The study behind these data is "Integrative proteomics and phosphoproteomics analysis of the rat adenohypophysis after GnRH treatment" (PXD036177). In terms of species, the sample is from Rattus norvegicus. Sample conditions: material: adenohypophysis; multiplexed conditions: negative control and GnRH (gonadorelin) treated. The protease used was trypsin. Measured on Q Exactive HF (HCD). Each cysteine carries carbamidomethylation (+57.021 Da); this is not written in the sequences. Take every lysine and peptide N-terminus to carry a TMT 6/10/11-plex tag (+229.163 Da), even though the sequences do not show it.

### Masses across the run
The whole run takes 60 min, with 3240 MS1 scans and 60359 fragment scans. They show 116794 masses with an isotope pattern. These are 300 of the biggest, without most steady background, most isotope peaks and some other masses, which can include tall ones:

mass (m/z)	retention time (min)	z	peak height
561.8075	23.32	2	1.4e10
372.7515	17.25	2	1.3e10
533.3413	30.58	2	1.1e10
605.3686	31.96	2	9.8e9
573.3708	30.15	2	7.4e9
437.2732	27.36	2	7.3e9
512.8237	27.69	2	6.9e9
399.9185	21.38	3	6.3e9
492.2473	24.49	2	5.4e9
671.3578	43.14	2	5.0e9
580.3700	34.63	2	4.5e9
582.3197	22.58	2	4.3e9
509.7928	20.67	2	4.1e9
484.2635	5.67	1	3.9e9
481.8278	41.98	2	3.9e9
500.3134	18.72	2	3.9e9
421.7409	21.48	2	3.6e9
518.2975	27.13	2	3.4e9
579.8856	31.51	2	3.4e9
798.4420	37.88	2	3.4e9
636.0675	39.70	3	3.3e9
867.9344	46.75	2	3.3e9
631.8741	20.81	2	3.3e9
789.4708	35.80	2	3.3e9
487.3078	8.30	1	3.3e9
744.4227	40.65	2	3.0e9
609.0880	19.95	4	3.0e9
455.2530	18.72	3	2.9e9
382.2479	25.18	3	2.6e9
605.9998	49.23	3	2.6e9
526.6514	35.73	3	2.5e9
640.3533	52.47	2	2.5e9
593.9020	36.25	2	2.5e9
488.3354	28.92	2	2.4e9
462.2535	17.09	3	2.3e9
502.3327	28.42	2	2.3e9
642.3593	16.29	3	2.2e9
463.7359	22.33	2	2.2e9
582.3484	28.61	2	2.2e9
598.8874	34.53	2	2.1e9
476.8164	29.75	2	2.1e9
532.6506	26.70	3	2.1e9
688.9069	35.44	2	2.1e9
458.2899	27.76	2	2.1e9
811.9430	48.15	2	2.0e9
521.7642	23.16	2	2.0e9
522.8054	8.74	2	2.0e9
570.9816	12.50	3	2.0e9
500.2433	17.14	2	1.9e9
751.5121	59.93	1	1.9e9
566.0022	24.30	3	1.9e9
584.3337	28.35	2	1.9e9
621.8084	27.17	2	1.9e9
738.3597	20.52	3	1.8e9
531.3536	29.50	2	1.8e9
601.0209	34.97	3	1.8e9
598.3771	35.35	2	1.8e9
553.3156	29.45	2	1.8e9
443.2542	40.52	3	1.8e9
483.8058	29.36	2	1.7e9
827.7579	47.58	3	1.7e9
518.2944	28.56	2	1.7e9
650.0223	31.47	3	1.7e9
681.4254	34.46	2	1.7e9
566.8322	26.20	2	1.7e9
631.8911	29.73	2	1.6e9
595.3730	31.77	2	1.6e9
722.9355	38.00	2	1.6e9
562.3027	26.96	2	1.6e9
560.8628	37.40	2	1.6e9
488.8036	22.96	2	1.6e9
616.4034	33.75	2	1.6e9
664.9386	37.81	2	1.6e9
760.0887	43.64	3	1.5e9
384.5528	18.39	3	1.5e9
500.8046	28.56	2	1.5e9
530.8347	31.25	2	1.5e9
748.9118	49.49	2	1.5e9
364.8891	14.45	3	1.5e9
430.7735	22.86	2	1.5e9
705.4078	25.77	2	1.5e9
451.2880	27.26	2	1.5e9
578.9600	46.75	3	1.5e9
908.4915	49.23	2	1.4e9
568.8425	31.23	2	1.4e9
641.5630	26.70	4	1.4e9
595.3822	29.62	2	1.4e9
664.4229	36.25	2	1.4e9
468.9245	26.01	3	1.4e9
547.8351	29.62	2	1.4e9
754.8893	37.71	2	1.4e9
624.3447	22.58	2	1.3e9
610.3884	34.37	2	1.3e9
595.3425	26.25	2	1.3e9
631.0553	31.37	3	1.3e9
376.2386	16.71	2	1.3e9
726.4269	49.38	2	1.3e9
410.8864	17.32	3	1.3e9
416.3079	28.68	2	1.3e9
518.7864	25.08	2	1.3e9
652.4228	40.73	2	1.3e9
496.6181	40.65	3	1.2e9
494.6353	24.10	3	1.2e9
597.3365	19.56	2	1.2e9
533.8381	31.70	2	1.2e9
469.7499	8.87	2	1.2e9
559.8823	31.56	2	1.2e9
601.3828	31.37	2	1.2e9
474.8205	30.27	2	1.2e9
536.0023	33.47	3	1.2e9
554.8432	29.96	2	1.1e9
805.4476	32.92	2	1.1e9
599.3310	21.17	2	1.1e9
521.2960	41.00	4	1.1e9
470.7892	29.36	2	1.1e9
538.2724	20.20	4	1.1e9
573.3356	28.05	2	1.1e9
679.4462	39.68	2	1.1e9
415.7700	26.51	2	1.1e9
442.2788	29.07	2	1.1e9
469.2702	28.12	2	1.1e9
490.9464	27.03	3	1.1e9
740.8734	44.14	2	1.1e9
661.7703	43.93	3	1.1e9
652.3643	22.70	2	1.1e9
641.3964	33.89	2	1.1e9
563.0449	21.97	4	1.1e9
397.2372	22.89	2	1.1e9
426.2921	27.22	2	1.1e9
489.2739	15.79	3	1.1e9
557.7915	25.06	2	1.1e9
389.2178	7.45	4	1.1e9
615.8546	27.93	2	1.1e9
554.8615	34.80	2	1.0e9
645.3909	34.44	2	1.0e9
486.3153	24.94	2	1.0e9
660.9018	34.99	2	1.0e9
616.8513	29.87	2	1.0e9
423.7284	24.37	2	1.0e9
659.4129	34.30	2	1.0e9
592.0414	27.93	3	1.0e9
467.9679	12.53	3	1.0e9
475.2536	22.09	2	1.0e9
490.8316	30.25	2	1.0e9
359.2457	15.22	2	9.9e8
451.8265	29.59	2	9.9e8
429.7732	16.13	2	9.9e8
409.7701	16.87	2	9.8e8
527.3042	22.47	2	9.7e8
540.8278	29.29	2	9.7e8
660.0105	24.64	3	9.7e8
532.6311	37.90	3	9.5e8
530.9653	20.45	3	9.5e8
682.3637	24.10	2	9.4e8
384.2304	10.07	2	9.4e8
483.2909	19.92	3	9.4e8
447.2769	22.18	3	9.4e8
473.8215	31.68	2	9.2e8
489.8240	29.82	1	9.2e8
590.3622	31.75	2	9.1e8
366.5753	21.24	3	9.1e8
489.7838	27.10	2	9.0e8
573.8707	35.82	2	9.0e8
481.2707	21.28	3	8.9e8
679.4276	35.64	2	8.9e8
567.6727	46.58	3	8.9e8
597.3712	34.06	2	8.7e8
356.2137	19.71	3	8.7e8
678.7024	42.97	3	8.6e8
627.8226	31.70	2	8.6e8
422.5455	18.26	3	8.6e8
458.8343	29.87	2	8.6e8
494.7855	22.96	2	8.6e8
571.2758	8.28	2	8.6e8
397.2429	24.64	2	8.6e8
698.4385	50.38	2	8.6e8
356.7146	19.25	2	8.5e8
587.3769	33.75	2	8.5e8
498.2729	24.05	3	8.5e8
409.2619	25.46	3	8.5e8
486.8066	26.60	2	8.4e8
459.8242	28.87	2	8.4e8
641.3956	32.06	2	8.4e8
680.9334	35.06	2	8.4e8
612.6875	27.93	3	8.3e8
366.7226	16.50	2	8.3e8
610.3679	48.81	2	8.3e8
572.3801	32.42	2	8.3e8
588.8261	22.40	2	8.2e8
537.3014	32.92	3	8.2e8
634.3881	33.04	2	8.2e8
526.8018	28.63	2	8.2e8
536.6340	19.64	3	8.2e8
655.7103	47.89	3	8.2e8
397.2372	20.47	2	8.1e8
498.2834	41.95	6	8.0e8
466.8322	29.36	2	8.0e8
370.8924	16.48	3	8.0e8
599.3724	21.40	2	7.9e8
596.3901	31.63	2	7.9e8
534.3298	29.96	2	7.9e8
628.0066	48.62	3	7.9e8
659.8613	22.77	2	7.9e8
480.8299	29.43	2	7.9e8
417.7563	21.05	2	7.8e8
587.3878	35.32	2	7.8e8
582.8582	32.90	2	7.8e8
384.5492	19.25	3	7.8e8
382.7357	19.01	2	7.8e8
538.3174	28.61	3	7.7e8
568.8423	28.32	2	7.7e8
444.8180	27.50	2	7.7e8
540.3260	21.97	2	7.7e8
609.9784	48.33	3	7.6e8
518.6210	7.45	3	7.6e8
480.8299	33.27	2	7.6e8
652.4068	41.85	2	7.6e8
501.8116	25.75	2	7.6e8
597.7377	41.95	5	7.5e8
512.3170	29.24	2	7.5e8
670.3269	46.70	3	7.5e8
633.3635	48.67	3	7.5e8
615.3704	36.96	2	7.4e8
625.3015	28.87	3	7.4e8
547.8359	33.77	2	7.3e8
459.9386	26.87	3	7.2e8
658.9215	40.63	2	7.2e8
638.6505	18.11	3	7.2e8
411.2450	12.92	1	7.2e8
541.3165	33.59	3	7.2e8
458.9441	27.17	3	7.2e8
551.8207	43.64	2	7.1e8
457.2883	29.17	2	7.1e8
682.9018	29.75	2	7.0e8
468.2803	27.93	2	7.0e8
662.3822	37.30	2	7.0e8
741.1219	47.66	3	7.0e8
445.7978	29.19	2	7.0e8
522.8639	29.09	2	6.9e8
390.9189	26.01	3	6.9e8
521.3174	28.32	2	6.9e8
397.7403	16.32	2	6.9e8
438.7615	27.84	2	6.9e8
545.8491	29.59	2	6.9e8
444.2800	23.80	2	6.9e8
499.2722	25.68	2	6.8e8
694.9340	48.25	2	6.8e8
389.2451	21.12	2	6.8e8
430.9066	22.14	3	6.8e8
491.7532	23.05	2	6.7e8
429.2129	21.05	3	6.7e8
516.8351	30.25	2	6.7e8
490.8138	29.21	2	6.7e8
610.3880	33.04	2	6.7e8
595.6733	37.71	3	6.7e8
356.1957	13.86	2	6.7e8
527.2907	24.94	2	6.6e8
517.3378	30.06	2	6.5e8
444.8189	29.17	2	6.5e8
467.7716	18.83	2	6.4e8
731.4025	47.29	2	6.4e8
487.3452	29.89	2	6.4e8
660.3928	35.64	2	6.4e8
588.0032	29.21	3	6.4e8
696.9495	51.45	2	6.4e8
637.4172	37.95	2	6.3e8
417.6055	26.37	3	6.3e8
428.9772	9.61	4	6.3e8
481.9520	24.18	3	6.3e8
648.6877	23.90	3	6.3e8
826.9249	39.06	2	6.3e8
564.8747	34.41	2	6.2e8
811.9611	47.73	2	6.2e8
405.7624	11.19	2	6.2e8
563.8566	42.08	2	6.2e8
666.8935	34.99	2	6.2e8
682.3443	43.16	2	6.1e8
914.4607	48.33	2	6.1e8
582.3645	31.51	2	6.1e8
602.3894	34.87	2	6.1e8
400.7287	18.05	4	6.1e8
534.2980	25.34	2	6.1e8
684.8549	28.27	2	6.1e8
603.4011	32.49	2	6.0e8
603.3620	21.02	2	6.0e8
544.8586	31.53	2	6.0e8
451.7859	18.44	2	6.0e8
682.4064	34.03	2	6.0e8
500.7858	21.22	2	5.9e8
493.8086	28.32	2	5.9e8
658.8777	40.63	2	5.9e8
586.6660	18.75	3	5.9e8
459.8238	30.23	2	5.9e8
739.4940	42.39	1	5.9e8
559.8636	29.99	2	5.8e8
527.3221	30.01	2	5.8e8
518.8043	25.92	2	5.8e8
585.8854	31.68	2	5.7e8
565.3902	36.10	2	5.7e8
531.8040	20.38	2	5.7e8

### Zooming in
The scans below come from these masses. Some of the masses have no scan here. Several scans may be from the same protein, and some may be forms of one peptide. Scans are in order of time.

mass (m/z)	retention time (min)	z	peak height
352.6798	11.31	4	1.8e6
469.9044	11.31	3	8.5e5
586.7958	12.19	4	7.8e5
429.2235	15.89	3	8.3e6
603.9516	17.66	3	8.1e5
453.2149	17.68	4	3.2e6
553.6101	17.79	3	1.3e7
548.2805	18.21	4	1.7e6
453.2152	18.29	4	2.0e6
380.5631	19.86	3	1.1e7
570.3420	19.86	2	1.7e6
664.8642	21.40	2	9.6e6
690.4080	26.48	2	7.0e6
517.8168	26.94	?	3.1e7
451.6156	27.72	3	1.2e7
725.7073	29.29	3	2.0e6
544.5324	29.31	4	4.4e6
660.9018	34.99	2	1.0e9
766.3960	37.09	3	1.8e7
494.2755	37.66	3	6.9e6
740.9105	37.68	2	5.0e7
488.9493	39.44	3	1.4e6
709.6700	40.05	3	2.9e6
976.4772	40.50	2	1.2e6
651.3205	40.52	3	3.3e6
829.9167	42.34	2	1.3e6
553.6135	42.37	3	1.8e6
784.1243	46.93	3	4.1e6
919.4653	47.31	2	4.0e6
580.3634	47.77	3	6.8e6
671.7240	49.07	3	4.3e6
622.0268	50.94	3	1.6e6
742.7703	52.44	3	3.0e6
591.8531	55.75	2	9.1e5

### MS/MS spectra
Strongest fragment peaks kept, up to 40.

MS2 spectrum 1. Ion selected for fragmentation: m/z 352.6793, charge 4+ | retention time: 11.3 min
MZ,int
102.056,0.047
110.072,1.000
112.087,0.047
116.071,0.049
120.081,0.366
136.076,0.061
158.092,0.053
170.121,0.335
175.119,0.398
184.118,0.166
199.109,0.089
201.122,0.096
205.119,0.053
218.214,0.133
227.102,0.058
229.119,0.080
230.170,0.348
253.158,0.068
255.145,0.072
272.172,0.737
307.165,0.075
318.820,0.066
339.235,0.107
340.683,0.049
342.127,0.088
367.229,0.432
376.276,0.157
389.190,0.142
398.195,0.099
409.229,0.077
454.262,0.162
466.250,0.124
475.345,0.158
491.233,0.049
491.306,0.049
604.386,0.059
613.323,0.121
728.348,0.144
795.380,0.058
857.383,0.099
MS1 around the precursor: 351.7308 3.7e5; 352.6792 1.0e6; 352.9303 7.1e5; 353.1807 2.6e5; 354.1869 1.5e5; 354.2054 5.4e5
Peptide matches: {"HSPEDFGHPR": "near certain"}
From: RNA binding motif protein 12B (Rbm12b, D3ZM54)
Labelled peaks:
175.119  y(1)
272.172  y(2)
409.229  y(3)
205.119  y(3)(2+)
466.250  y(4)
613.323  y(5)
307.165  y(5)(2+)
728.348  y(6)
857.383  y(7)
318.820  y(8)(3+)
367.229  b(1)
184.118  b(1)(2+)
454.262  b(2)
340.683  b(4)(2+)
795.380  b(5)
398.195  b(5)(2+)
158.092  y(1)-NH3
255.145  y(2)-NH3
389.190  b(5)-H2O(2+)
491.233  b(7)-H2O(2+)
339.235  a(1)
199.109  PE-CO internal
227.102  PE internal
102.056  immonium E
110.072  immonium H
112.087  immonium R-NH3
120.081  immonium F
230.170  tag ion

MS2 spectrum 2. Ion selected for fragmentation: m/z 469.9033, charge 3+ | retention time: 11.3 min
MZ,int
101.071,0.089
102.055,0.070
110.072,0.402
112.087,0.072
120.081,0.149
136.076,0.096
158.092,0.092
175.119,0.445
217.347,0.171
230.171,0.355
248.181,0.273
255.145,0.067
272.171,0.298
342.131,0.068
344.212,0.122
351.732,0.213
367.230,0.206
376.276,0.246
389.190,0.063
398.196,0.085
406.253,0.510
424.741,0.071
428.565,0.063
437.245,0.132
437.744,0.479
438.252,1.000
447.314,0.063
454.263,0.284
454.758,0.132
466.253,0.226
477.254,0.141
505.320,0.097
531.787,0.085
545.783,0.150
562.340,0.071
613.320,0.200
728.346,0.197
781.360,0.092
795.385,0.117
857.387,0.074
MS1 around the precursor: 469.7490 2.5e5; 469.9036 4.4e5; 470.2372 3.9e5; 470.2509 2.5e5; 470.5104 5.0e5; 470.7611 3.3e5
Same neutral mass as scan 1, at another charge and at about the same time. Shared peaks include scan 1's b(5), b(5)(2+), y(1), y(2), y(4), y(5), y(6) and y(7).
Peptide matches: {"HSPEDFGHPR": "near certain"}
From: RNA binding motif protein 12B (Rbm12b, D3ZM54)
Labelled peaks:
175.119  y(1)
272.171  y(2)
466.253  y(4)
613.320  y(5)
728.346  y(6)
857.387  y(7)
367.230  b(1)
454.263  b(2)
795.385  b(5)
398.196  b(5)(2+)
158.092  y(1)-NH3
255.145  y(2)-NH3
389.190  b(5)-H2O(2+)
342.131  PED internal
102.055  immonium E
110.072  immonium H
112.087  immonium R-NH3
120.081  immonium F
230.171  tag ion

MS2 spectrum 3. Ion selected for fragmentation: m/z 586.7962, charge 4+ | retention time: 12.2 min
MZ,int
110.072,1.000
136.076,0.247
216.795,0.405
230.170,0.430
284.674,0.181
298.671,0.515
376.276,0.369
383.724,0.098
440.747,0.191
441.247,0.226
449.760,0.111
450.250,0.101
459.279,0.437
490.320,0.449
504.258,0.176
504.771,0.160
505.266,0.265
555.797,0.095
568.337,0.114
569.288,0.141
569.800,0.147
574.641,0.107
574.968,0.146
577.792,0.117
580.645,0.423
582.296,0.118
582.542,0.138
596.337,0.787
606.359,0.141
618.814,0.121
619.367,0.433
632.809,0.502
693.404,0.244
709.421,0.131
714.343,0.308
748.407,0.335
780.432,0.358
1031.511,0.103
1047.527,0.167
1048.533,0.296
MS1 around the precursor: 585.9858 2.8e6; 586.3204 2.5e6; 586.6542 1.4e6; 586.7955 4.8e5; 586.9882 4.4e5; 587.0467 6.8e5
Peptide matches: {"RQQYSDQEYHSSTEK": "very likely"}
From: Tight junction protein 2 (Tjp2, A0ABK0LFN1)
Labelled peaks:
376.276  y(1)
606.359  y(3)
693.404  y(4)
780.432  y(5)
504.258  b(6)(2+)
632.809  b(8)(2+)
714.343  b(9)(2+)
450.250  y(6)-H2O(2+)
582.296  precursor-H2O(4+)
582.542  precursor-NH3(4+)
110.072  immonium H
136.076  immonium Y
230.170  tag ion

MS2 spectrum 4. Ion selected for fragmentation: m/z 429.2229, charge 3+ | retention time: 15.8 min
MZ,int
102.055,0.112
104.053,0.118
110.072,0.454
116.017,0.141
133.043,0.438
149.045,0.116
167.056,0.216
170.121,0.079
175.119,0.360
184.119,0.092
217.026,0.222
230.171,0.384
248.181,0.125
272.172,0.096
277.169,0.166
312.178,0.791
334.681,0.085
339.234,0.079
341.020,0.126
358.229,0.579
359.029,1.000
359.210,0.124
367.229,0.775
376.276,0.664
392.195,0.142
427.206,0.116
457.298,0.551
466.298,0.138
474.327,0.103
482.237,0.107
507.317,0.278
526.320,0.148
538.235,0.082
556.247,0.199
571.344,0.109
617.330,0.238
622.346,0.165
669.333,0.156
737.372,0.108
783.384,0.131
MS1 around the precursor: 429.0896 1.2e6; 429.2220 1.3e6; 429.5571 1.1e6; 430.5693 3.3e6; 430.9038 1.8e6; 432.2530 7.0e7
Peptide matches: {"QVCLEDHR": "near certain"}
From: RNA binding motif protein 12B (Rbm12b, D3ZM54)
Labelled peaks:
175.119  y(1)
312.178  y(2)
427.206  y(3)
556.247  y(4)
669.333  y(5)
358.229  b(1)
457.298  b(2)
617.330  b(3)
538.235  y(4)-H2O
102.055  immonium E
110.072  immonium H
133.043  immonium C(cam)
230.171  tag ion

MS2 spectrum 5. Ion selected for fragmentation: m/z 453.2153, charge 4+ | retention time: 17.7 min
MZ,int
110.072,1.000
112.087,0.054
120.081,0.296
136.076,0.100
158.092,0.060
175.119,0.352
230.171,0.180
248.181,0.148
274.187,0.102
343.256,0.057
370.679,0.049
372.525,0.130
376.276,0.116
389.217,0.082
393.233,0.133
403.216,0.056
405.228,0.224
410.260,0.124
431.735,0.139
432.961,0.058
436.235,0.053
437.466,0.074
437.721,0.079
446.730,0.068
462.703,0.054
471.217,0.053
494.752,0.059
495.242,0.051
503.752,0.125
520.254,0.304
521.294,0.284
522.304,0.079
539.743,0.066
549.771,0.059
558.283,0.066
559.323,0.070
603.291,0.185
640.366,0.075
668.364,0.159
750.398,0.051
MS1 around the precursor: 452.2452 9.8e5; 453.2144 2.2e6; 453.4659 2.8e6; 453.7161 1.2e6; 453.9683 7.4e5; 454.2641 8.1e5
Peptide matches: {"YQFHSNHM(ox)DMVR": "near certain"}
From: 5-formyltetrahydrofolate cyclo-ligase (Mthfs, A0ABK0LXC0)
Labelled peaks:
175.119  y(1)
274.187  y(2)
405.228  y(3)
520.254  y(4)
393.233  b(1)
521.294  b(2)
668.364  b(3)
403.216  b(4)(2+)
446.730  b(5)(2+)
503.752  b(6)(2+)
158.092  y(1)-NH3
603.291  y(5)-CH4SO
437.721  b(5)-H2O(2+)
494.752  b(6)-H2O(2+)
495.242  b(6)-NH3(2+)
640.366  a(3)
110.072  immonium H
112.087  immonium R-NH3
120.081  immonium F
136.076  immonium Y
230.171  tag ion

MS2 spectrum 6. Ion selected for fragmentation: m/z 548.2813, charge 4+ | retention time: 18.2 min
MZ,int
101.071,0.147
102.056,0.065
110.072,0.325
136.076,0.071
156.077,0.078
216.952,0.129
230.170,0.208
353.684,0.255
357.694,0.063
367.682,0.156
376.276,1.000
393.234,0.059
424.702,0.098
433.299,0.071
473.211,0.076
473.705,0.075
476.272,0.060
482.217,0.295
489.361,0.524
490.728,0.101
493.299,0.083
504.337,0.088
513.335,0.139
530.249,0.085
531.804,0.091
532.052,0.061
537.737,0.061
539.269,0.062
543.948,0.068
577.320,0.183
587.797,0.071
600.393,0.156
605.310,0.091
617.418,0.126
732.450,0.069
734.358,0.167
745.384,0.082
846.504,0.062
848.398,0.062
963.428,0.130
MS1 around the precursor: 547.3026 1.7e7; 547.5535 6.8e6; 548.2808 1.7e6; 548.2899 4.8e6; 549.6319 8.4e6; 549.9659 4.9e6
Peptide matches: {"AFEHSEEYQQAQHK": "likely"}
From: Ribosome quality control complex subunit TCF25 (Tcf25, A0A8I6ASZ5), if the peptide is right
Labelled peaks:
376.276  y(1)
513.335  y(2)
577.320  b(3)
357.694  b(4)(2+)
530.249  b(7)(2+)
101.071  immonium Q
102.056  immonium E
110.072  immonium H
136.076  immonium Y
230.170  tag ion

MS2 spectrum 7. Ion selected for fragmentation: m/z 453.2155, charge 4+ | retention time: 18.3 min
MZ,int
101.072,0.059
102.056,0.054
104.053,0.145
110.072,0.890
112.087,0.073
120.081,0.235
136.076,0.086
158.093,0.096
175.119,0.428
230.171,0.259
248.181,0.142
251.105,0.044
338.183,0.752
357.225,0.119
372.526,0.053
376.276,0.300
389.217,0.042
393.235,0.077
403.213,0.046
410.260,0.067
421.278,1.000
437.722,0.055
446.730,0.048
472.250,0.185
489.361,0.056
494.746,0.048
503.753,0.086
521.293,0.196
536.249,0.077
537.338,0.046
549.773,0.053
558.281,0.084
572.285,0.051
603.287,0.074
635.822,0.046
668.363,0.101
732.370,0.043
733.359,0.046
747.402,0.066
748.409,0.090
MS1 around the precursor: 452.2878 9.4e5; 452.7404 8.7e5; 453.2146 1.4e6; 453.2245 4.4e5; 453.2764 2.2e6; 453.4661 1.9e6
Same precursor as scan 5. A modification may sit on another residue here, which would move the fragments between the two sites. Shared peaks include scan 5's b(1), b(2), b(3), b(4)(2+), b(5)(2+), b(6)(2+) and y(1).
Peptide matches: {"YQFHSNHMDM(ox)VR": "very likely", "YQFHSNHM(ox)DMVR": "long shot"}
From: 5-formyltetrahydrofolate cyclo-ligase (Mthfs, A0ABK0LXC0)
Labelled peaks under the best match:
175.119  y(1)
536.249  y(4)
393.235  b(1)
521.293  b(2)
668.363  b(3)
403.213  b(4)(2+)
446.730  b(5)(2+)
503.753  b(6)(2+)
572.285  b(7)(2+)
158.093  y(1)-NH3
357.225  y(3)-CH4SO
472.250  y(4)-CH4SO
437.722  b(5)-H2O(2+)
494.746  b(6)-H2O(2+)
101.072  immonium Q
104.053  immonium M
110.072  immonium H
112.087  immonium R-NH3
120.081  immonium F
136.076  immonium Y
230.171  tag ion

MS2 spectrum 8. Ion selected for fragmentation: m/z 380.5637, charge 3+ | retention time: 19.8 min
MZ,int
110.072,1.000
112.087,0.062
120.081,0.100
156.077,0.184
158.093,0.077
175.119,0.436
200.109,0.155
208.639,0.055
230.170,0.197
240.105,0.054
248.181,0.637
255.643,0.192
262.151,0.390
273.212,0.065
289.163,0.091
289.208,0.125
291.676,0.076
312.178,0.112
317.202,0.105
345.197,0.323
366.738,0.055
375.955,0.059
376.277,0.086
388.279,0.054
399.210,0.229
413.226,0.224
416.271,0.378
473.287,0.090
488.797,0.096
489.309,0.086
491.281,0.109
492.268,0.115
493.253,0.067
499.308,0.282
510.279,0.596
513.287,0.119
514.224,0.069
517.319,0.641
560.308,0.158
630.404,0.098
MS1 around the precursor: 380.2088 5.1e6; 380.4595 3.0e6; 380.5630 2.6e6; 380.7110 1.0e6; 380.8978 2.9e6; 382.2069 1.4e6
Peptide matches: {"SVTLPTHR": "near certain"}
From: Acyl-coenzyme A thioesterase 11 (Acot11, F1LX28)
Labelled peaks:
175.119  y(1)
312.178  y(2)
413.226  y(3)
510.279  y(4)
255.643  y(4)(2+)
317.202  b(1)
416.271  b(2)
517.319  b(3)
630.404  b(4)
158.093  y(1)-NH3
492.268  y(4)-H2O
493.253  y(4)-NH3
499.308  b(3)-H2O
289.208  a(1)
388.279  a(2)
110.072  immonium H
112.087  immonium R-NH3
230.170  tag ion

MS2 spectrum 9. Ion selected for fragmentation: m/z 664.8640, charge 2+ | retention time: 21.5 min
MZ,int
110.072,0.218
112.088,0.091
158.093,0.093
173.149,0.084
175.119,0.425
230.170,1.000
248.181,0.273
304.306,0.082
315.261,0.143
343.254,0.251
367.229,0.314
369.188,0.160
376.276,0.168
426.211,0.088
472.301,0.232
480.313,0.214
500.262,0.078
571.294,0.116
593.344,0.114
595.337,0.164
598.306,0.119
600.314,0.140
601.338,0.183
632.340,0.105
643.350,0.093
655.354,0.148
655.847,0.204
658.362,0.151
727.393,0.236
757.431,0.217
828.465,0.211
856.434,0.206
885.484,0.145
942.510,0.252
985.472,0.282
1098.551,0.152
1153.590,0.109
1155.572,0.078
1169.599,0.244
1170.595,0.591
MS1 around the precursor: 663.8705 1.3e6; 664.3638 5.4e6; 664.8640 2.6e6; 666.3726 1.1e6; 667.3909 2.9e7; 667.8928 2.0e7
Peptide matches: {"LEEGVAGGPNR as its M+1 isotope": "near certain"}
From: Ribosome quality control complex subunit TCF25 (Tcf25, A0A8I6ASZ5)
Labelled peaks:
175.119  y(1)
500.262  y(5)
571.294  y(6)
727.393  y(8)
856.434  y(9)
985.472  y(10)
343.254  b(1)
472.301  b(2)
601.338  b(3)
658.362  b(4)
757.431  b(5)
828.465  b(6)
885.484  b(7)
942.510  b(8)
1153.590  b(10)
158.093  y(1)-NH3
369.188  y(3)-NH3
426.211  y(4)-NH3
315.261  a(1)
655.354  precursor-H2O(2+)
655.847  precursor-NH3(2+)
112.088  immonium R-NH3
230.170  tag ion

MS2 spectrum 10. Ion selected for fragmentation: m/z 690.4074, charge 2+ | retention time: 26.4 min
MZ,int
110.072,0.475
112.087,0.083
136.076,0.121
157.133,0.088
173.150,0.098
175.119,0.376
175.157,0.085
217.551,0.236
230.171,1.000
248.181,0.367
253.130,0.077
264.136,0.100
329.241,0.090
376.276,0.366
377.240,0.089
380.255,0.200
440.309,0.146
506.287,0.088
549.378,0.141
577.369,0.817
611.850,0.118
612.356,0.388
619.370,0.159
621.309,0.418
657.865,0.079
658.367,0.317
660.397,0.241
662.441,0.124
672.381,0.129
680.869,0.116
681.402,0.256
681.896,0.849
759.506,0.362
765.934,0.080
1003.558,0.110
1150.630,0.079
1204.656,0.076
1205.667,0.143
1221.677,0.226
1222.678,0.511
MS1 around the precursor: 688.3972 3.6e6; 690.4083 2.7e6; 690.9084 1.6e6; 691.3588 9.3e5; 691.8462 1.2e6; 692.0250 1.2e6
Peptide matches: {"FEDLNKR": "likely"}
From: Guanine nucleotide-binding protein G(i) subunit alpha-2 (Gnai2, P04897) (or a close relative), if the peptide is right
Labelled peaks:
175.119  y(1)
759.506  y(4)
380.255  y(4)(2+)
377.240  b(1)
506.287  b(2)
621.309  b(3)
681.402  precursor-H2O(2+)
681.896  precursor-NH3(2+)
112.087  immonium R-NH3
230.171  tag ion

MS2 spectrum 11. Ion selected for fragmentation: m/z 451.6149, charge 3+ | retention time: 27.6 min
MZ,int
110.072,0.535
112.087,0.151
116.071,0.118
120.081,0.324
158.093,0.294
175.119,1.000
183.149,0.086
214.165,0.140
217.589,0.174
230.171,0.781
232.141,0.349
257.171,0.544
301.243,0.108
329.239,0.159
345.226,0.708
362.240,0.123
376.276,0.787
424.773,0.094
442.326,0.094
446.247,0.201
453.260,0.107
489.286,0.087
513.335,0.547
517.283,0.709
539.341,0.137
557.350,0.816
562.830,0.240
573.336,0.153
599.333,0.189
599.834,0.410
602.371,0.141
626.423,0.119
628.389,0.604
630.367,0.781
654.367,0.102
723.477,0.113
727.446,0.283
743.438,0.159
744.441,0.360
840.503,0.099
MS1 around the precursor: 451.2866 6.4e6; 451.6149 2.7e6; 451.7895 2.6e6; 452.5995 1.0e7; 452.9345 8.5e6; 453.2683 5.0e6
Peptide matches: {"SEALPLHK": "near certain"}
From: HECT domain E3 ubiquitin protein ligase 4 (Hectd4, A0A8I5ZZM0)
Labelled peaks:
376.276  y(1)
513.335  y(2)
257.171  y(2)(2+)
626.423  y(3)
723.477  y(4)
362.240  y(4)(2+)
446.247  b(2)
517.283  b(3)
630.367  b(4)
840.503  b(6)
489.286  b(7)(2+)
602.371  a(4)
110.072  immonium H
230.171  tag ion

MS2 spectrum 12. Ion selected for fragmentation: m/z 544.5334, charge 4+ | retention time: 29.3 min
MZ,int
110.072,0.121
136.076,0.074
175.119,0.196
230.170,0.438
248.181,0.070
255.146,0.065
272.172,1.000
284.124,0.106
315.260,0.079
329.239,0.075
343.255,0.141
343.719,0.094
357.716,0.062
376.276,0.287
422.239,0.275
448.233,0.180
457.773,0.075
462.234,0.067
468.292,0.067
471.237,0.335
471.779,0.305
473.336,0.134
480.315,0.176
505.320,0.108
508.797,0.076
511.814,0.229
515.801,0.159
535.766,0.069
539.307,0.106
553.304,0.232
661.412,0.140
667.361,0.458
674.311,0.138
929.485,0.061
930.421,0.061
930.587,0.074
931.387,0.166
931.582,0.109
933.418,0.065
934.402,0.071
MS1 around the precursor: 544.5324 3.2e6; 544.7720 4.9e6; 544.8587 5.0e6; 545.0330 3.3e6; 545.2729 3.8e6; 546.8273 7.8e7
Peptide matches: {"LHPHEVYLDPADATDPR": "near certain"}
From: HECT domain E3 ubiquitin protein ligase 4 (Hectd4, A0A8I5ZZM0)
Labelled peaks:
175.119  y(1)
272.172  y(2)
674.311  y(6)
535.766  y(10)(2+)
343.255  b(1)
480.315  b(2)
357.716  b(4)(2+)
422.239  b(5)(2+)
553.304  b(7)(2+)
667.361  b(9)(2+)
255.146  y(2)-NH3
315.260  a(1)
284.124  DPA internal
110.072  immonium H
136.076  immonium Y
230.170  tag ion

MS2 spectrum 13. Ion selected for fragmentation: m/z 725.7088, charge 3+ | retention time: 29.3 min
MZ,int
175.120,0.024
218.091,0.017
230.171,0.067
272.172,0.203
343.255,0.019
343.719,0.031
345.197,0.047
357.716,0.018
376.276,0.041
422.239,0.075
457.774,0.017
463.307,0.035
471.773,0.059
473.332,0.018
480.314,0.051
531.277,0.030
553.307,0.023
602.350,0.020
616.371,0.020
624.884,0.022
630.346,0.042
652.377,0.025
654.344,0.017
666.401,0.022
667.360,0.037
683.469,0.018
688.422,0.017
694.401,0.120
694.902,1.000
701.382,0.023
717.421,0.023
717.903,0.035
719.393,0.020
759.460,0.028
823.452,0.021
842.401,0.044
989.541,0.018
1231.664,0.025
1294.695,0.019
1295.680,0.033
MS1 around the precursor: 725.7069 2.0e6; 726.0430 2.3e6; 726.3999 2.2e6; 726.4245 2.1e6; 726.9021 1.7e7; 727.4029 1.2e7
Same neutral mass as scan 12, in a different charge state and at about the same time. Shared peaks include scan 12's b(1), b(2), b(4)(2+), b(5)(2+), b(7)(2+), b(9)(2+), y(1) and y(2).
Peptide matches: {"LHPHEVYLDPADATDPR": "near certain"}
From: HECT domain E3 ubiquitin protein ligase 4 (Hectd4, A0A8I5ZZM0)
Labelled peaks:
175.120  y(1)
272.172  y(2)
842.401  y(8)
343.255  b(1)
480.314  b(2)
357.716  b(4)(2+)
422.239  b(5)(2+)
471.773  b(6)(2+)
553.307  b(7)(2+)
667.360  b(9)(2+)
230.171  tag ion

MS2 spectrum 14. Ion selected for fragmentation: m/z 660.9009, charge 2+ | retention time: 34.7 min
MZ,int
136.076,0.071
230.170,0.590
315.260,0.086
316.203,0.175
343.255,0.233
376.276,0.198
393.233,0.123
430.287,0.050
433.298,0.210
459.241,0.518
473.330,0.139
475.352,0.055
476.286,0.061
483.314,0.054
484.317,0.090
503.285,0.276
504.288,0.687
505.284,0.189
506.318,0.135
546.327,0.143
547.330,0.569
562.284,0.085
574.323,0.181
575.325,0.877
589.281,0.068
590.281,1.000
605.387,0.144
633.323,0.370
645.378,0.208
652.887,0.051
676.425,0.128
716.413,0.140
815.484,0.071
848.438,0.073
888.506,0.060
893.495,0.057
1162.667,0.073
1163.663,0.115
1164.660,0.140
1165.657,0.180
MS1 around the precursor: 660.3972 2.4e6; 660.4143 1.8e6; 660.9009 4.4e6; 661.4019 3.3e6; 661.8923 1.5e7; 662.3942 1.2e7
Peptide matches: {"YLVAPDGK": "near certain"}
From: Glutathione peroxidase (Gpx7, A0A8I6ARN0)
Labelled peaks:
376.276  y(1)
433.298  y(2)
645.378  y(4)
716.413  y(5)
815.484  y(6)
393.233  b(1)
506.318  b(2)
605.387  b(3)
676.425  b(4)
888.506  b(6)
136.076  immonium Y
230.170  tag ion

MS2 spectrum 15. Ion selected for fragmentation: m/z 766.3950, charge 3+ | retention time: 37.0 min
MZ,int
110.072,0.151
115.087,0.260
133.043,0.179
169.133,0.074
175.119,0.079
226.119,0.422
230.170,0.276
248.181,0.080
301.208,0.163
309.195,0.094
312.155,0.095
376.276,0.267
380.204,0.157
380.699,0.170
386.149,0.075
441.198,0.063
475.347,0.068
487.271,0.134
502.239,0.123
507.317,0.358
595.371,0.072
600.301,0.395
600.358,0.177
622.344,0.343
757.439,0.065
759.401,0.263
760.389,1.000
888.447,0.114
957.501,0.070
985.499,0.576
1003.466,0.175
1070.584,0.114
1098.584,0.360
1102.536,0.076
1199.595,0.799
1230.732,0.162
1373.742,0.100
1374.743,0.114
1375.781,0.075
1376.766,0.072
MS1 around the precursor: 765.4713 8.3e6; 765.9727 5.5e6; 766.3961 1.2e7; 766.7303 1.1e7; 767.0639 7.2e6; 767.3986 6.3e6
Peptide matches: {"EQICPQIPVDEHDMK": "near certain"}
From: 5-formyltetrahydrofolate cyclo-ligase (Mthfs, A0ABK0LXC0)
Labelled peaks:
376.276  y(1)
507.317  y(2)
622.344  y(3)
759.401  y(4)
380.204  y(4)(2+)
888.447  y(5)
1003.466  y(6)
502.239  y(6)(2+)
1102.536  y(7)
1199.595  y(8)
600.301  y(8)(2+)
487.271  b(2)
600.358  b(3)
760.389  b(4)
985.499  b(6)
1098.584  b(7)
957.501  a(6)
1070.584  a(7)
226.119  PQ internal
312.155  PVD internal
386.149  CPQ internal
441.198  PVDE internal
110.072  immonium H
133.043  immonium C(cam)
230.170  tag ion

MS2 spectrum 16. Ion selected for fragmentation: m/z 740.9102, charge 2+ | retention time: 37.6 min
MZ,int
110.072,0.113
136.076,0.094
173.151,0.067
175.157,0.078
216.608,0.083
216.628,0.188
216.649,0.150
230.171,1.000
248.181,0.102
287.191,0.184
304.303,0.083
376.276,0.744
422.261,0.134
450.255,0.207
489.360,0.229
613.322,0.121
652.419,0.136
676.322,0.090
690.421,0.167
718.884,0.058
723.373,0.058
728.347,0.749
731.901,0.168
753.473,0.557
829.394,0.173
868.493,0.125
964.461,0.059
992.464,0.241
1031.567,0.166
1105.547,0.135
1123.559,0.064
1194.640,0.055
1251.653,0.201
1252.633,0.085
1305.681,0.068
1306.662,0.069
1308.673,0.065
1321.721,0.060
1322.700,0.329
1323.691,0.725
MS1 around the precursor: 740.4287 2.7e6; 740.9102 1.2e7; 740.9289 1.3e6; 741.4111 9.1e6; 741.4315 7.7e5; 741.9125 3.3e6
Peptide matches: {"GYYDTYLK": "near certain"}
From: 5-formyltetrahydrofolate cyclo-ligase (Mthfs, A0ABK0LXC0)
Labelled peaks:
376.276  y(1)
489.360  y(2)
652.419  y(3)
753.473  y(4)
868.493  y(5)
1031.567  y(6)
1194.640  y(7)
287.191  b(1)
450.255  b(2)
613.322  b(3)
728.347  b(4)
829.394  b(5)
992.464  b(6)
1105.547  b(7)
422.261  a(2)
964.461  a(6)
731.901  precursor-H2O(2+)
136.076  immonium Y
230.171  tag ion

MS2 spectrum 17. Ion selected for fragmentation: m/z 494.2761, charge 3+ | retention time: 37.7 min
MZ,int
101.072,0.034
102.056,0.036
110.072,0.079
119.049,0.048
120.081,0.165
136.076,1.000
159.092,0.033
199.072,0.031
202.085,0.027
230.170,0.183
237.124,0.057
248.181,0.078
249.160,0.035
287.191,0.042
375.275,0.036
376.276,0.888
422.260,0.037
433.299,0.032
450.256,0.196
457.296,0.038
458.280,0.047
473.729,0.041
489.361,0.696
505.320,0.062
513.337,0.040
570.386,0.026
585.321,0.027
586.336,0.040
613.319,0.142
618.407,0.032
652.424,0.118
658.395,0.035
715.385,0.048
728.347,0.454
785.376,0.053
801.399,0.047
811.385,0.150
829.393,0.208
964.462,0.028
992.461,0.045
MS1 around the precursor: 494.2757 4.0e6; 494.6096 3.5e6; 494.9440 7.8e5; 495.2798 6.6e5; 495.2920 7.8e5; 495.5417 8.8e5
Same neutral mass as scan 16, at another charge and at about the same time. Recurring here: that scan's b(2), b(3), b(4), b(5), b(6), y(1), y(2) and y(3).
Peptide matches: {"GYYDTYLK": "near certain"}
From: 5-formyltetrahydrofolate cyclo-ligase (Mthfs, A0ABK0LXC0)
Labelled peaks:
376.276  y(1)
489.361  y(2)
652.424  y(3)
287.191  b(1)
450.256  b(2)
613.319  b(3)
728.347  b(4)
829.393  b(5)
992.461  b(6)
811.385  b(5)-H2O
422.260  a(2)
585.321  a(3)
801.399  a(5)
964.462  a(6)
136.076  immonium Y
230.170  tag ion

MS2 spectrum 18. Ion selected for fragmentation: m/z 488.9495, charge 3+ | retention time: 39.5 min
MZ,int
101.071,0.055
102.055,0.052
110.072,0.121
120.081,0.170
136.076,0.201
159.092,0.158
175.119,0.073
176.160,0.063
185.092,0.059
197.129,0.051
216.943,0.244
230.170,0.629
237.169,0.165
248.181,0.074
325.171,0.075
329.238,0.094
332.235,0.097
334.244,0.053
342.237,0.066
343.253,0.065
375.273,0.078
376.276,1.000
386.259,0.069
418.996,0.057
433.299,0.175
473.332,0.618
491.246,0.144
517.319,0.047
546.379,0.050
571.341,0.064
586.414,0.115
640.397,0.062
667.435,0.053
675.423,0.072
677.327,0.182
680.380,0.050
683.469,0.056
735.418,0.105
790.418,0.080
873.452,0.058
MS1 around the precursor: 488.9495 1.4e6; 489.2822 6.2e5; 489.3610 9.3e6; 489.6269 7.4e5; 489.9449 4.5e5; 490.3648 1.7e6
Peptide matches: {"CTWLTTPK": "near certain"}
From: Ribosome quality control complex subunit TCF25 (Tcf25, A0A8I6ASZ5)
Labelled peaks:
376.276  y(1)
473.332  y(2)
237.169  y(2)(2+)
675.423  y(4)
491.246  b(2)
677.327  b(3)
790.418  b(4)
873.452  b(5)-H2O
159.092  immonium W
230.170  tag ion

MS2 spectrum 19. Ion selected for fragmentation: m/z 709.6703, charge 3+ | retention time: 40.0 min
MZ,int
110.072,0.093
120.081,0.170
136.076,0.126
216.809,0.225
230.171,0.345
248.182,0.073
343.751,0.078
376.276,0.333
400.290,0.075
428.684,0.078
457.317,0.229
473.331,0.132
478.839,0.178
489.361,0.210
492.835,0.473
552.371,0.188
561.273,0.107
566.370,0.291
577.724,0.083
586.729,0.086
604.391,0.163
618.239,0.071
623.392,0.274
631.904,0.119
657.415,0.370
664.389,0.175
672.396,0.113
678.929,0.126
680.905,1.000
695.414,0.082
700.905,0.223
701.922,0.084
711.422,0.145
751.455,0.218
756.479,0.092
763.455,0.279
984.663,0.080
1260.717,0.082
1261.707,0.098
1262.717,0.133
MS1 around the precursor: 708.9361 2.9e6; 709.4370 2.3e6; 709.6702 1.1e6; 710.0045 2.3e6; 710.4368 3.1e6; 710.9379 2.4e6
Peptide matches: {"SHDGDDCSCLFDLK": "very likely"}
From: RNA binding motif protein 12B (Rbm12b, D3ZM54)
Labelled peaks:
376.276  y(1)
489.361  y(2)
604.391  y(3)
751.455  y(4)
428.684  b(6)(2+)
110.072  immonium H
120.081  immonium F
230.171  tag ion

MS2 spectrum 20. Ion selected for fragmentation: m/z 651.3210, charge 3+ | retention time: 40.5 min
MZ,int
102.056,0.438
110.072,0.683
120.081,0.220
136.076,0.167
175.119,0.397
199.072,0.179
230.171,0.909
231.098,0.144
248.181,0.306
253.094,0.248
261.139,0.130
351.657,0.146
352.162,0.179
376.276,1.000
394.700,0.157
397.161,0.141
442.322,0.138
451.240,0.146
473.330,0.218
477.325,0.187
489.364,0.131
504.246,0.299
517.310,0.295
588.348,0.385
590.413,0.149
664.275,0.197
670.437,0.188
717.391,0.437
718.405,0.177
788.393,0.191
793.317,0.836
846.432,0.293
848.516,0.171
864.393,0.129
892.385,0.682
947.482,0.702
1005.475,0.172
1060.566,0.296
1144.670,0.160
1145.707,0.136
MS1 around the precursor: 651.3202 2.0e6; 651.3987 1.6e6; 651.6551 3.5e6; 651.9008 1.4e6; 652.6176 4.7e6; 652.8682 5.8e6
Peptide matches: {"GGCCEVITEEASAALR": "near certain"}
From: HECT domain E3 ubiquitin protein ligase 4 (Hectd4, A0A8I5ZZM0)
Labelled peaks:
175.119  y(1)
517.310  y(5)
588.348  y(6)
717.391  y(7)
846.432  y(8)
947.482  y(9)
1060.566  y(10)
504.246  b(3)
664.275  b(4)
793.317  b(5)
892.385  b(6)
1005.475  b(7)
864.393  a(6)
231.098  TE internal
102.056  immonium E
230.171  tag ion

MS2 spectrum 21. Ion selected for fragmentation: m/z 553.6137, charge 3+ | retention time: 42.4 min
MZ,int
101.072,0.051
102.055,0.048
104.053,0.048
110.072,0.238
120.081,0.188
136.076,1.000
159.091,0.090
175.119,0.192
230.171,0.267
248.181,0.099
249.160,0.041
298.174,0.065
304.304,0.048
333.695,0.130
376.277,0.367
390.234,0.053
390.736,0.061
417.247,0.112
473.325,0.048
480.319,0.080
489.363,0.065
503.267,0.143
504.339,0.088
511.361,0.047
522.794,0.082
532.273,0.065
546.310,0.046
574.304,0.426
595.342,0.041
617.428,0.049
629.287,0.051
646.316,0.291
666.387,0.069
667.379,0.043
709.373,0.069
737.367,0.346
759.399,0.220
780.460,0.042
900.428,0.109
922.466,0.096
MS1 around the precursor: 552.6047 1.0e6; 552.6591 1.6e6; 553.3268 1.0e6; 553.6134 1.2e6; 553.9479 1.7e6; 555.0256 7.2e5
Peptide matches: {"DSAAYYLNDLER": "near certain"}
From: Guanine nucleotide-binding protein G(i) subunit alpha-2 (Gnai2, P04897)
Labelled peaks:
175.119  y(1)
417.247  y(3)
532.273  y(4)
646.316  y(5)
759.399  y(6)
922.466  y(7)
503.267  b(3)
574.304  b(4)
737.367  b(5)
900.428  b(6)
629.287  y(5)-NH3
546.310  a(4)
709.373  a(5)
102.055  immonium E
136.076  immonium Y
230.171  tag ion

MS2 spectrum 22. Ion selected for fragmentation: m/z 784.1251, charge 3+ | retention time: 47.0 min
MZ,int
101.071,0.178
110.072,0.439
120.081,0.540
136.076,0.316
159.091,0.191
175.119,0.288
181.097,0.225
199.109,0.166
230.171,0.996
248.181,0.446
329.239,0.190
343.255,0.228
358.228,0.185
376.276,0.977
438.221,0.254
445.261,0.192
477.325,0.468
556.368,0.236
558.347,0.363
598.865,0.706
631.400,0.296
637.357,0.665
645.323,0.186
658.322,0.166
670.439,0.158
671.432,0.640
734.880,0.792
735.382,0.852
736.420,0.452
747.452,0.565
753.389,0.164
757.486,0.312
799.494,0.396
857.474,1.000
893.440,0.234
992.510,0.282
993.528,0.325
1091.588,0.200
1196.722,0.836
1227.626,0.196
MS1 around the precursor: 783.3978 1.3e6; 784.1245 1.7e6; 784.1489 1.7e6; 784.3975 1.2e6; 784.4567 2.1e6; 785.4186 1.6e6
Peptide matches: {"VVGAWDPTVPVEEIKPR": "very likely"}
From: Glutathione peroxidase (Gpx7, A0A8I6ARN0)
Labelled peaks:
175.119  y(1)
1196.722  y(8)
598.865  y(8)(2+)
747.452  y(11)(2+)
329.239  b(1)
556.368  b(4)
857.474  b(6)
159.091  immonium W
230.171  tag ion
Apparently also in the isolation window: TGPCFTVVSNQMCQGQLSGIVCTK (4+), giving y(1) 376.276, y(2) 477.325, y(3) 637.357, b(4) 645.323, y(4) 736.420, b(6) 893.440, b(7) 992.510

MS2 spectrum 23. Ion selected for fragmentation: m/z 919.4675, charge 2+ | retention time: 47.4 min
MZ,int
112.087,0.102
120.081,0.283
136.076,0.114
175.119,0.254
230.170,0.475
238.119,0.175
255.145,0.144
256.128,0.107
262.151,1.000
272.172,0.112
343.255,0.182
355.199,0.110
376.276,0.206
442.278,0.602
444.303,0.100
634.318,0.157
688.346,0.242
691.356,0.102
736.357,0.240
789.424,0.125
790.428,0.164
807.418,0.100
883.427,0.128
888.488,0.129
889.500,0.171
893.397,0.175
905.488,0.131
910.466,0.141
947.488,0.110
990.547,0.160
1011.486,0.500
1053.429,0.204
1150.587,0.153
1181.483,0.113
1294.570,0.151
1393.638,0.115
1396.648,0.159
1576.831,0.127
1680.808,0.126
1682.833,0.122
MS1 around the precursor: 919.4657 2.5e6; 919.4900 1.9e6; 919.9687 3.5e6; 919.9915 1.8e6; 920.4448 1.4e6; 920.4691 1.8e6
Peptide matches: {"LTSEEVFDMDGIPR": "near certain"}
From: Serine/threonine-protein phosphatase 2B catalytic subunit beta isoform (Ppp3cb, P20651)
Labelled peaks:
175.119  y(1)
272.172  y(2)
442.278  y(4)
688.346  y(6)
343.255  b(1)
444.303  b(2)
789.424  b(5)
888.488  b(6)
1150.587  b(8)
1396.648  b(10)
255.145  y(2)-NH3
910.466  precursor-H2O(2+)
112.087  immonium R-NH3
120.081  immonium F
230.170  tag ion

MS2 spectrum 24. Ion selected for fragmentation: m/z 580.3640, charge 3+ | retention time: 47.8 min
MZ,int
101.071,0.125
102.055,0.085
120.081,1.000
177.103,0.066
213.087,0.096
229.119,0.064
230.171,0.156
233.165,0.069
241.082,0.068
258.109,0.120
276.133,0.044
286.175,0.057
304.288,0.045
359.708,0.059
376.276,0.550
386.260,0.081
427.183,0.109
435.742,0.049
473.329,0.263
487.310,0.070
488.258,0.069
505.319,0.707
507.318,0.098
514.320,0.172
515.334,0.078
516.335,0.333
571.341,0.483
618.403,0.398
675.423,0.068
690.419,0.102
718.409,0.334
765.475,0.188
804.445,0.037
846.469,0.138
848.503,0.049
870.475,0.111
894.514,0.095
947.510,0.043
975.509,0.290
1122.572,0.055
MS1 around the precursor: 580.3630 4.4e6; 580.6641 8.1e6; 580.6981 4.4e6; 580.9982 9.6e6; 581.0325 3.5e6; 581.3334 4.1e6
Peptide matches: {"LTAPEEVALLPK": "likely"}
From: 5-formyltetrahydrofolate cyclo-ligase (Mthfs, A0ABK0LXC0), if the peptide is right
Labelled peaks:
376.276  y(1)
473.329  y(2)
515.334  b(3)
870.475  b(6)
102.055  immonium E
230.171  tag ion

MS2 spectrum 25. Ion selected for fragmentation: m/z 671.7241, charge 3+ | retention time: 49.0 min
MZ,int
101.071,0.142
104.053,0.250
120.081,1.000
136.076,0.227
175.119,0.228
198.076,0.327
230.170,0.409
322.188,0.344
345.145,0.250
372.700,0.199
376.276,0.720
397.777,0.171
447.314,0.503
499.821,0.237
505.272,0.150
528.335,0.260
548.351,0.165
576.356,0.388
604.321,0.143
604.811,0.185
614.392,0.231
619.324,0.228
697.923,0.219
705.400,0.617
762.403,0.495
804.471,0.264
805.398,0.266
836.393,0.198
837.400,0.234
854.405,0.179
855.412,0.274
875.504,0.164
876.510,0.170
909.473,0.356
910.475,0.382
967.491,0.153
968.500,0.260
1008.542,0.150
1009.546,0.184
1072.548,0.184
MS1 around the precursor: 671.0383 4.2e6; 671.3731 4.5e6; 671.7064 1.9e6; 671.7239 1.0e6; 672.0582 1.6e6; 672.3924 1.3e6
Peptide matches: {"RPVVLFGPIADIAMER": "very likely"}
From: Tight junction protein 2 (Tjp2, A0ABK0LFN1)
Labelled peaks:
175.119  y(1)
619.324  y(5)
1072.548  y(10)
397.777  b(5)(2+)
499.821  b(7)(2+)
548.351  b(8)(2+)
697.923  b(11)(2+)
104.053  immonium M
120.081  immonium F
230.170  tag ion

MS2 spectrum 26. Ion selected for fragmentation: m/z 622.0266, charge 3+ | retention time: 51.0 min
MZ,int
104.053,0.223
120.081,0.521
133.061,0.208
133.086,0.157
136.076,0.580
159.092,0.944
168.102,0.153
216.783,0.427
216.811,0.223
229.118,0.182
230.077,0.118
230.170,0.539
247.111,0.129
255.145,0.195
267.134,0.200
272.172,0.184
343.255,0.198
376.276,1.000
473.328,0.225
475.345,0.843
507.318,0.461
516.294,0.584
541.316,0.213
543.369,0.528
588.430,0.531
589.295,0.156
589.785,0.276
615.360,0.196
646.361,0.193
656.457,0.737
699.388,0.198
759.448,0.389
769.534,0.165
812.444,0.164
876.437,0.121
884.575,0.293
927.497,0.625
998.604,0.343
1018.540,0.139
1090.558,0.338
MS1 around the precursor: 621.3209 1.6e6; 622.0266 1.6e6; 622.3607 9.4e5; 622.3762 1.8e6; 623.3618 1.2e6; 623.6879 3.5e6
Peptide matches: {"DPVTGLDYWIVK": "near certain"}
From: Dipeptidyl peptidase 1 (Ctsc, P80067)
Labelled peaks:
376.276  y(1)
475.345  y(2)
588.430  y(3)
541.316  b(3)
699.388  b(5)
927.497  b(7)
1090.558  b(8)
136.076  immonium Y
159.092  immonium W
230.170  tag ion

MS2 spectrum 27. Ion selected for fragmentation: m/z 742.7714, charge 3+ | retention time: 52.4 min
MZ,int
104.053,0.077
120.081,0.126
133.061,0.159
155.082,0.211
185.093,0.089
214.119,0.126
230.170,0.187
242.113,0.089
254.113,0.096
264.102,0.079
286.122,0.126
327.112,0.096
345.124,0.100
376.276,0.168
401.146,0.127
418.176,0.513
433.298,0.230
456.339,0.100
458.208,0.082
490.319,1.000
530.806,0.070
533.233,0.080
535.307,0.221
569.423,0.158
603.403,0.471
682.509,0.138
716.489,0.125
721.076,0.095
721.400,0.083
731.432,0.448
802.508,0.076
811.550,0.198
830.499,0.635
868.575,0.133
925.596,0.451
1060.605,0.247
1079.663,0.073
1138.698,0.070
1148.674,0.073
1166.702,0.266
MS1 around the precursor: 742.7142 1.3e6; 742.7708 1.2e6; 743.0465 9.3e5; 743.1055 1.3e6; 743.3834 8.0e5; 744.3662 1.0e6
Peptide matches: {"LLLLEGGPGSPSCLLGGK": "near certain"}
From: HECT domain E3 ubiquitin protein ligase 4 (Hectd4, A0A8I5ZZM0)
Labelled peaks:
376.276  y(1)
433.298  y(2)
490.319  y(3)
603.403  y(4)
716.489  y(5)
1060.605  y(8)
530.806  y(8)(2+)
456.339  b(2)
569.423  b(3)
682.509  b(4)
811.550  b(5)
868.575  b(6)
925.596  b(7)
1079.663  b(9)
1166.702  b(10)
1138.698  a(10)
155.082  GP internal
185.093  SP internal
242.113  PGS internal
327.112  PSC-H2O internal
345.124  PSC internal
458.208  PSCL internal
230.170  tag ion

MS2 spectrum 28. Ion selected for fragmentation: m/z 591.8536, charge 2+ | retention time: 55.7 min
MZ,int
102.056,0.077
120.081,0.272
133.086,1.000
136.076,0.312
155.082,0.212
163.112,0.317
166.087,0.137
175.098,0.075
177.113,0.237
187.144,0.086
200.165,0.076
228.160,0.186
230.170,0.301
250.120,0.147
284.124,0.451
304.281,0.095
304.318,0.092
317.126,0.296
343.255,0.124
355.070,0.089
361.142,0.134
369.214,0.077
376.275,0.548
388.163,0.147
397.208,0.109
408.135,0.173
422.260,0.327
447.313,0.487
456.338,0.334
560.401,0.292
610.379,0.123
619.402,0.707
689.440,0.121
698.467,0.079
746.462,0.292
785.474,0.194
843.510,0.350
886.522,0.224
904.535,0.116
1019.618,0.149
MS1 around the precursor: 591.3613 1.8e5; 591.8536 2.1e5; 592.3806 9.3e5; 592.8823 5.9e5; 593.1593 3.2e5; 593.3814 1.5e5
Peptide matches: {"ILYPSTLF": "near certain"}
From: Serine/threonine-protein phosphatase 2B catalytic subunit beta isoform (Ppp3cb, P20651)
Labelled peaks:
166.087  y(1)
343.255  b(1)
456.338  b(2)
619.402  b(3)
904.535  b(6)
785.474  b(5)-H2O
886.522  b(6)-H2O
120.081  immonium F
136.076  immonium Y
230.170  tag ion

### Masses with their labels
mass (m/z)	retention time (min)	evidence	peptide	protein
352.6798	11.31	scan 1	HSPEDFGHPR	Rbm12b
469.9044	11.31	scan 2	HSPEDFGHPR	Rbm12b
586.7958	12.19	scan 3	RQQYSDQEYHSSTEK	Tjp2
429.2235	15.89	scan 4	QVCLEDHR	Rbm12b
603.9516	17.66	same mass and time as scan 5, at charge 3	YQFHSNHM(ox)DMVR	Mthfs
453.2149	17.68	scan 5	YQFHSNHM(ox)DMVR	Mthfs
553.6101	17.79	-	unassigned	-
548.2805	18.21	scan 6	AFEHSEEYQQAQHK (uncertain)	Tcf25, if the peptide is right
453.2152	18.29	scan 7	YQFHSNHMDM(ox)VR (site uncertain)	Mthfs
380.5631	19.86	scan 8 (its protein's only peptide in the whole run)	SVTLPTHR	Acot11 (rests on one peptide)
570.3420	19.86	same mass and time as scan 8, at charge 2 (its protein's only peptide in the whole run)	SVTLPTHR	Acot11 (rests on one peptide)
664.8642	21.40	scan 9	LEEGVAGGPNR as its M+1 isotope	Tcf25
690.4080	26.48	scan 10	FEDLNKR (uncertain)	Gnai2 (or a close relative), if the peptide is right
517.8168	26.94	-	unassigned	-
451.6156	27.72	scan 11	SEALPLHK	Hectd4
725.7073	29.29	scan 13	LHPHEVYLDPADATDPR	Hectd4
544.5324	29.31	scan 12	LHPHEVYLDPADATDPR	Hectd4
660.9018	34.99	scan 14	YLVAPDGK	Gpx7
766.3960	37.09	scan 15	EQICPQIPVDEHDMK	Mthfs
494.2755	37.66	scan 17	GYYDTYLK	Mthfs
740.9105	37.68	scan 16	GYYDTYLK	Mthfs
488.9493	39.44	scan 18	CTWLTTPK	Tcf25
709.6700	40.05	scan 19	SHDGDDCSCLFDLK	Rbm12b
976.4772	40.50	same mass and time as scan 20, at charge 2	GGCCEVITEEASAALR	Hectd4
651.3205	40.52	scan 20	GGCCEVITEEASAALR	Hectd4
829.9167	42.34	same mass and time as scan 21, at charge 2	DSAAYYLNDLER	Gnai2
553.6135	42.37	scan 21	DSAAYYLNDLER	Gnai2
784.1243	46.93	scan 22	VVGAWDPTVPVEEIKPR	Gpx7
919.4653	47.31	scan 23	LTSEEVFDMDGIPR	Ppp3cb
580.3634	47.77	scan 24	LTAPEEVALLPK (uncertain)	Mthfs, if the peptide is right
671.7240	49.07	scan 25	RPVVLFGPIADIAMER	Tjp2
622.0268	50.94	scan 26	DPVTGLDYWIVK	Ctsc
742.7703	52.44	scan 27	LLLLEGGPGSPSCLLGGK	Hectd4
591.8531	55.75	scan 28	ILYPSTLF	Ppp3cb

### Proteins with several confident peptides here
- Scans 1, 2, 4 and 19: 3 peptides of RNA binding motif protein 12B (Rbm12b, D3ZM54). These scans cover residues 502-515, 563-572 and 688-695 of its 843 residues.
- Scans 3 and 25: 2 peptides of Tight junction protein 2 (Tjp2, A0ABK0LFN1). These scans cover residues 468-482 and 779-794 of its 1234 residues.
- Scans 5, 7, 15, 16 and 17: 3 peptides of 5-formyltetrahydrofolate cyclo-ligase (Mthfs, A0ABK0LXC0). These scans cover residues 83-94, 151-158 and 177-191 of its 271 residues. Scan 24 may belong here too.
- Scans 9 and 18: 2 peptides of Ribosome quality control complex subunit TCF25 (Tcf25, A0A8I6ASZ5). These scans cover residues 217-224 and 618-628 of its 666 residues. Scan 6 may belong here too.
- Scans 11, 12, 13, 20 and 27: 4 peptides of HECT domain E3 ubiquitin protein ligase 4 (Hectd4, A0A8I5ZZM0). These scans cover residues 347-364, 2089-2104, 2316-2323 and 3996-4012 of its 4506 residues.
- Scans 14 and 22: 2 peptides of Glutathione peroxidase (Gpx7, A0A8I6ARN0). These scans cover residues 146-170 of its 238 residues.
- Scans 23 and 28: 2 peptides of Serine/threonine-protein phosphatase 2B catalytic subunit beta isoform (Ppp3cb, P20651). These scans cover residues 38-51 and 147-154 of its 525 residues.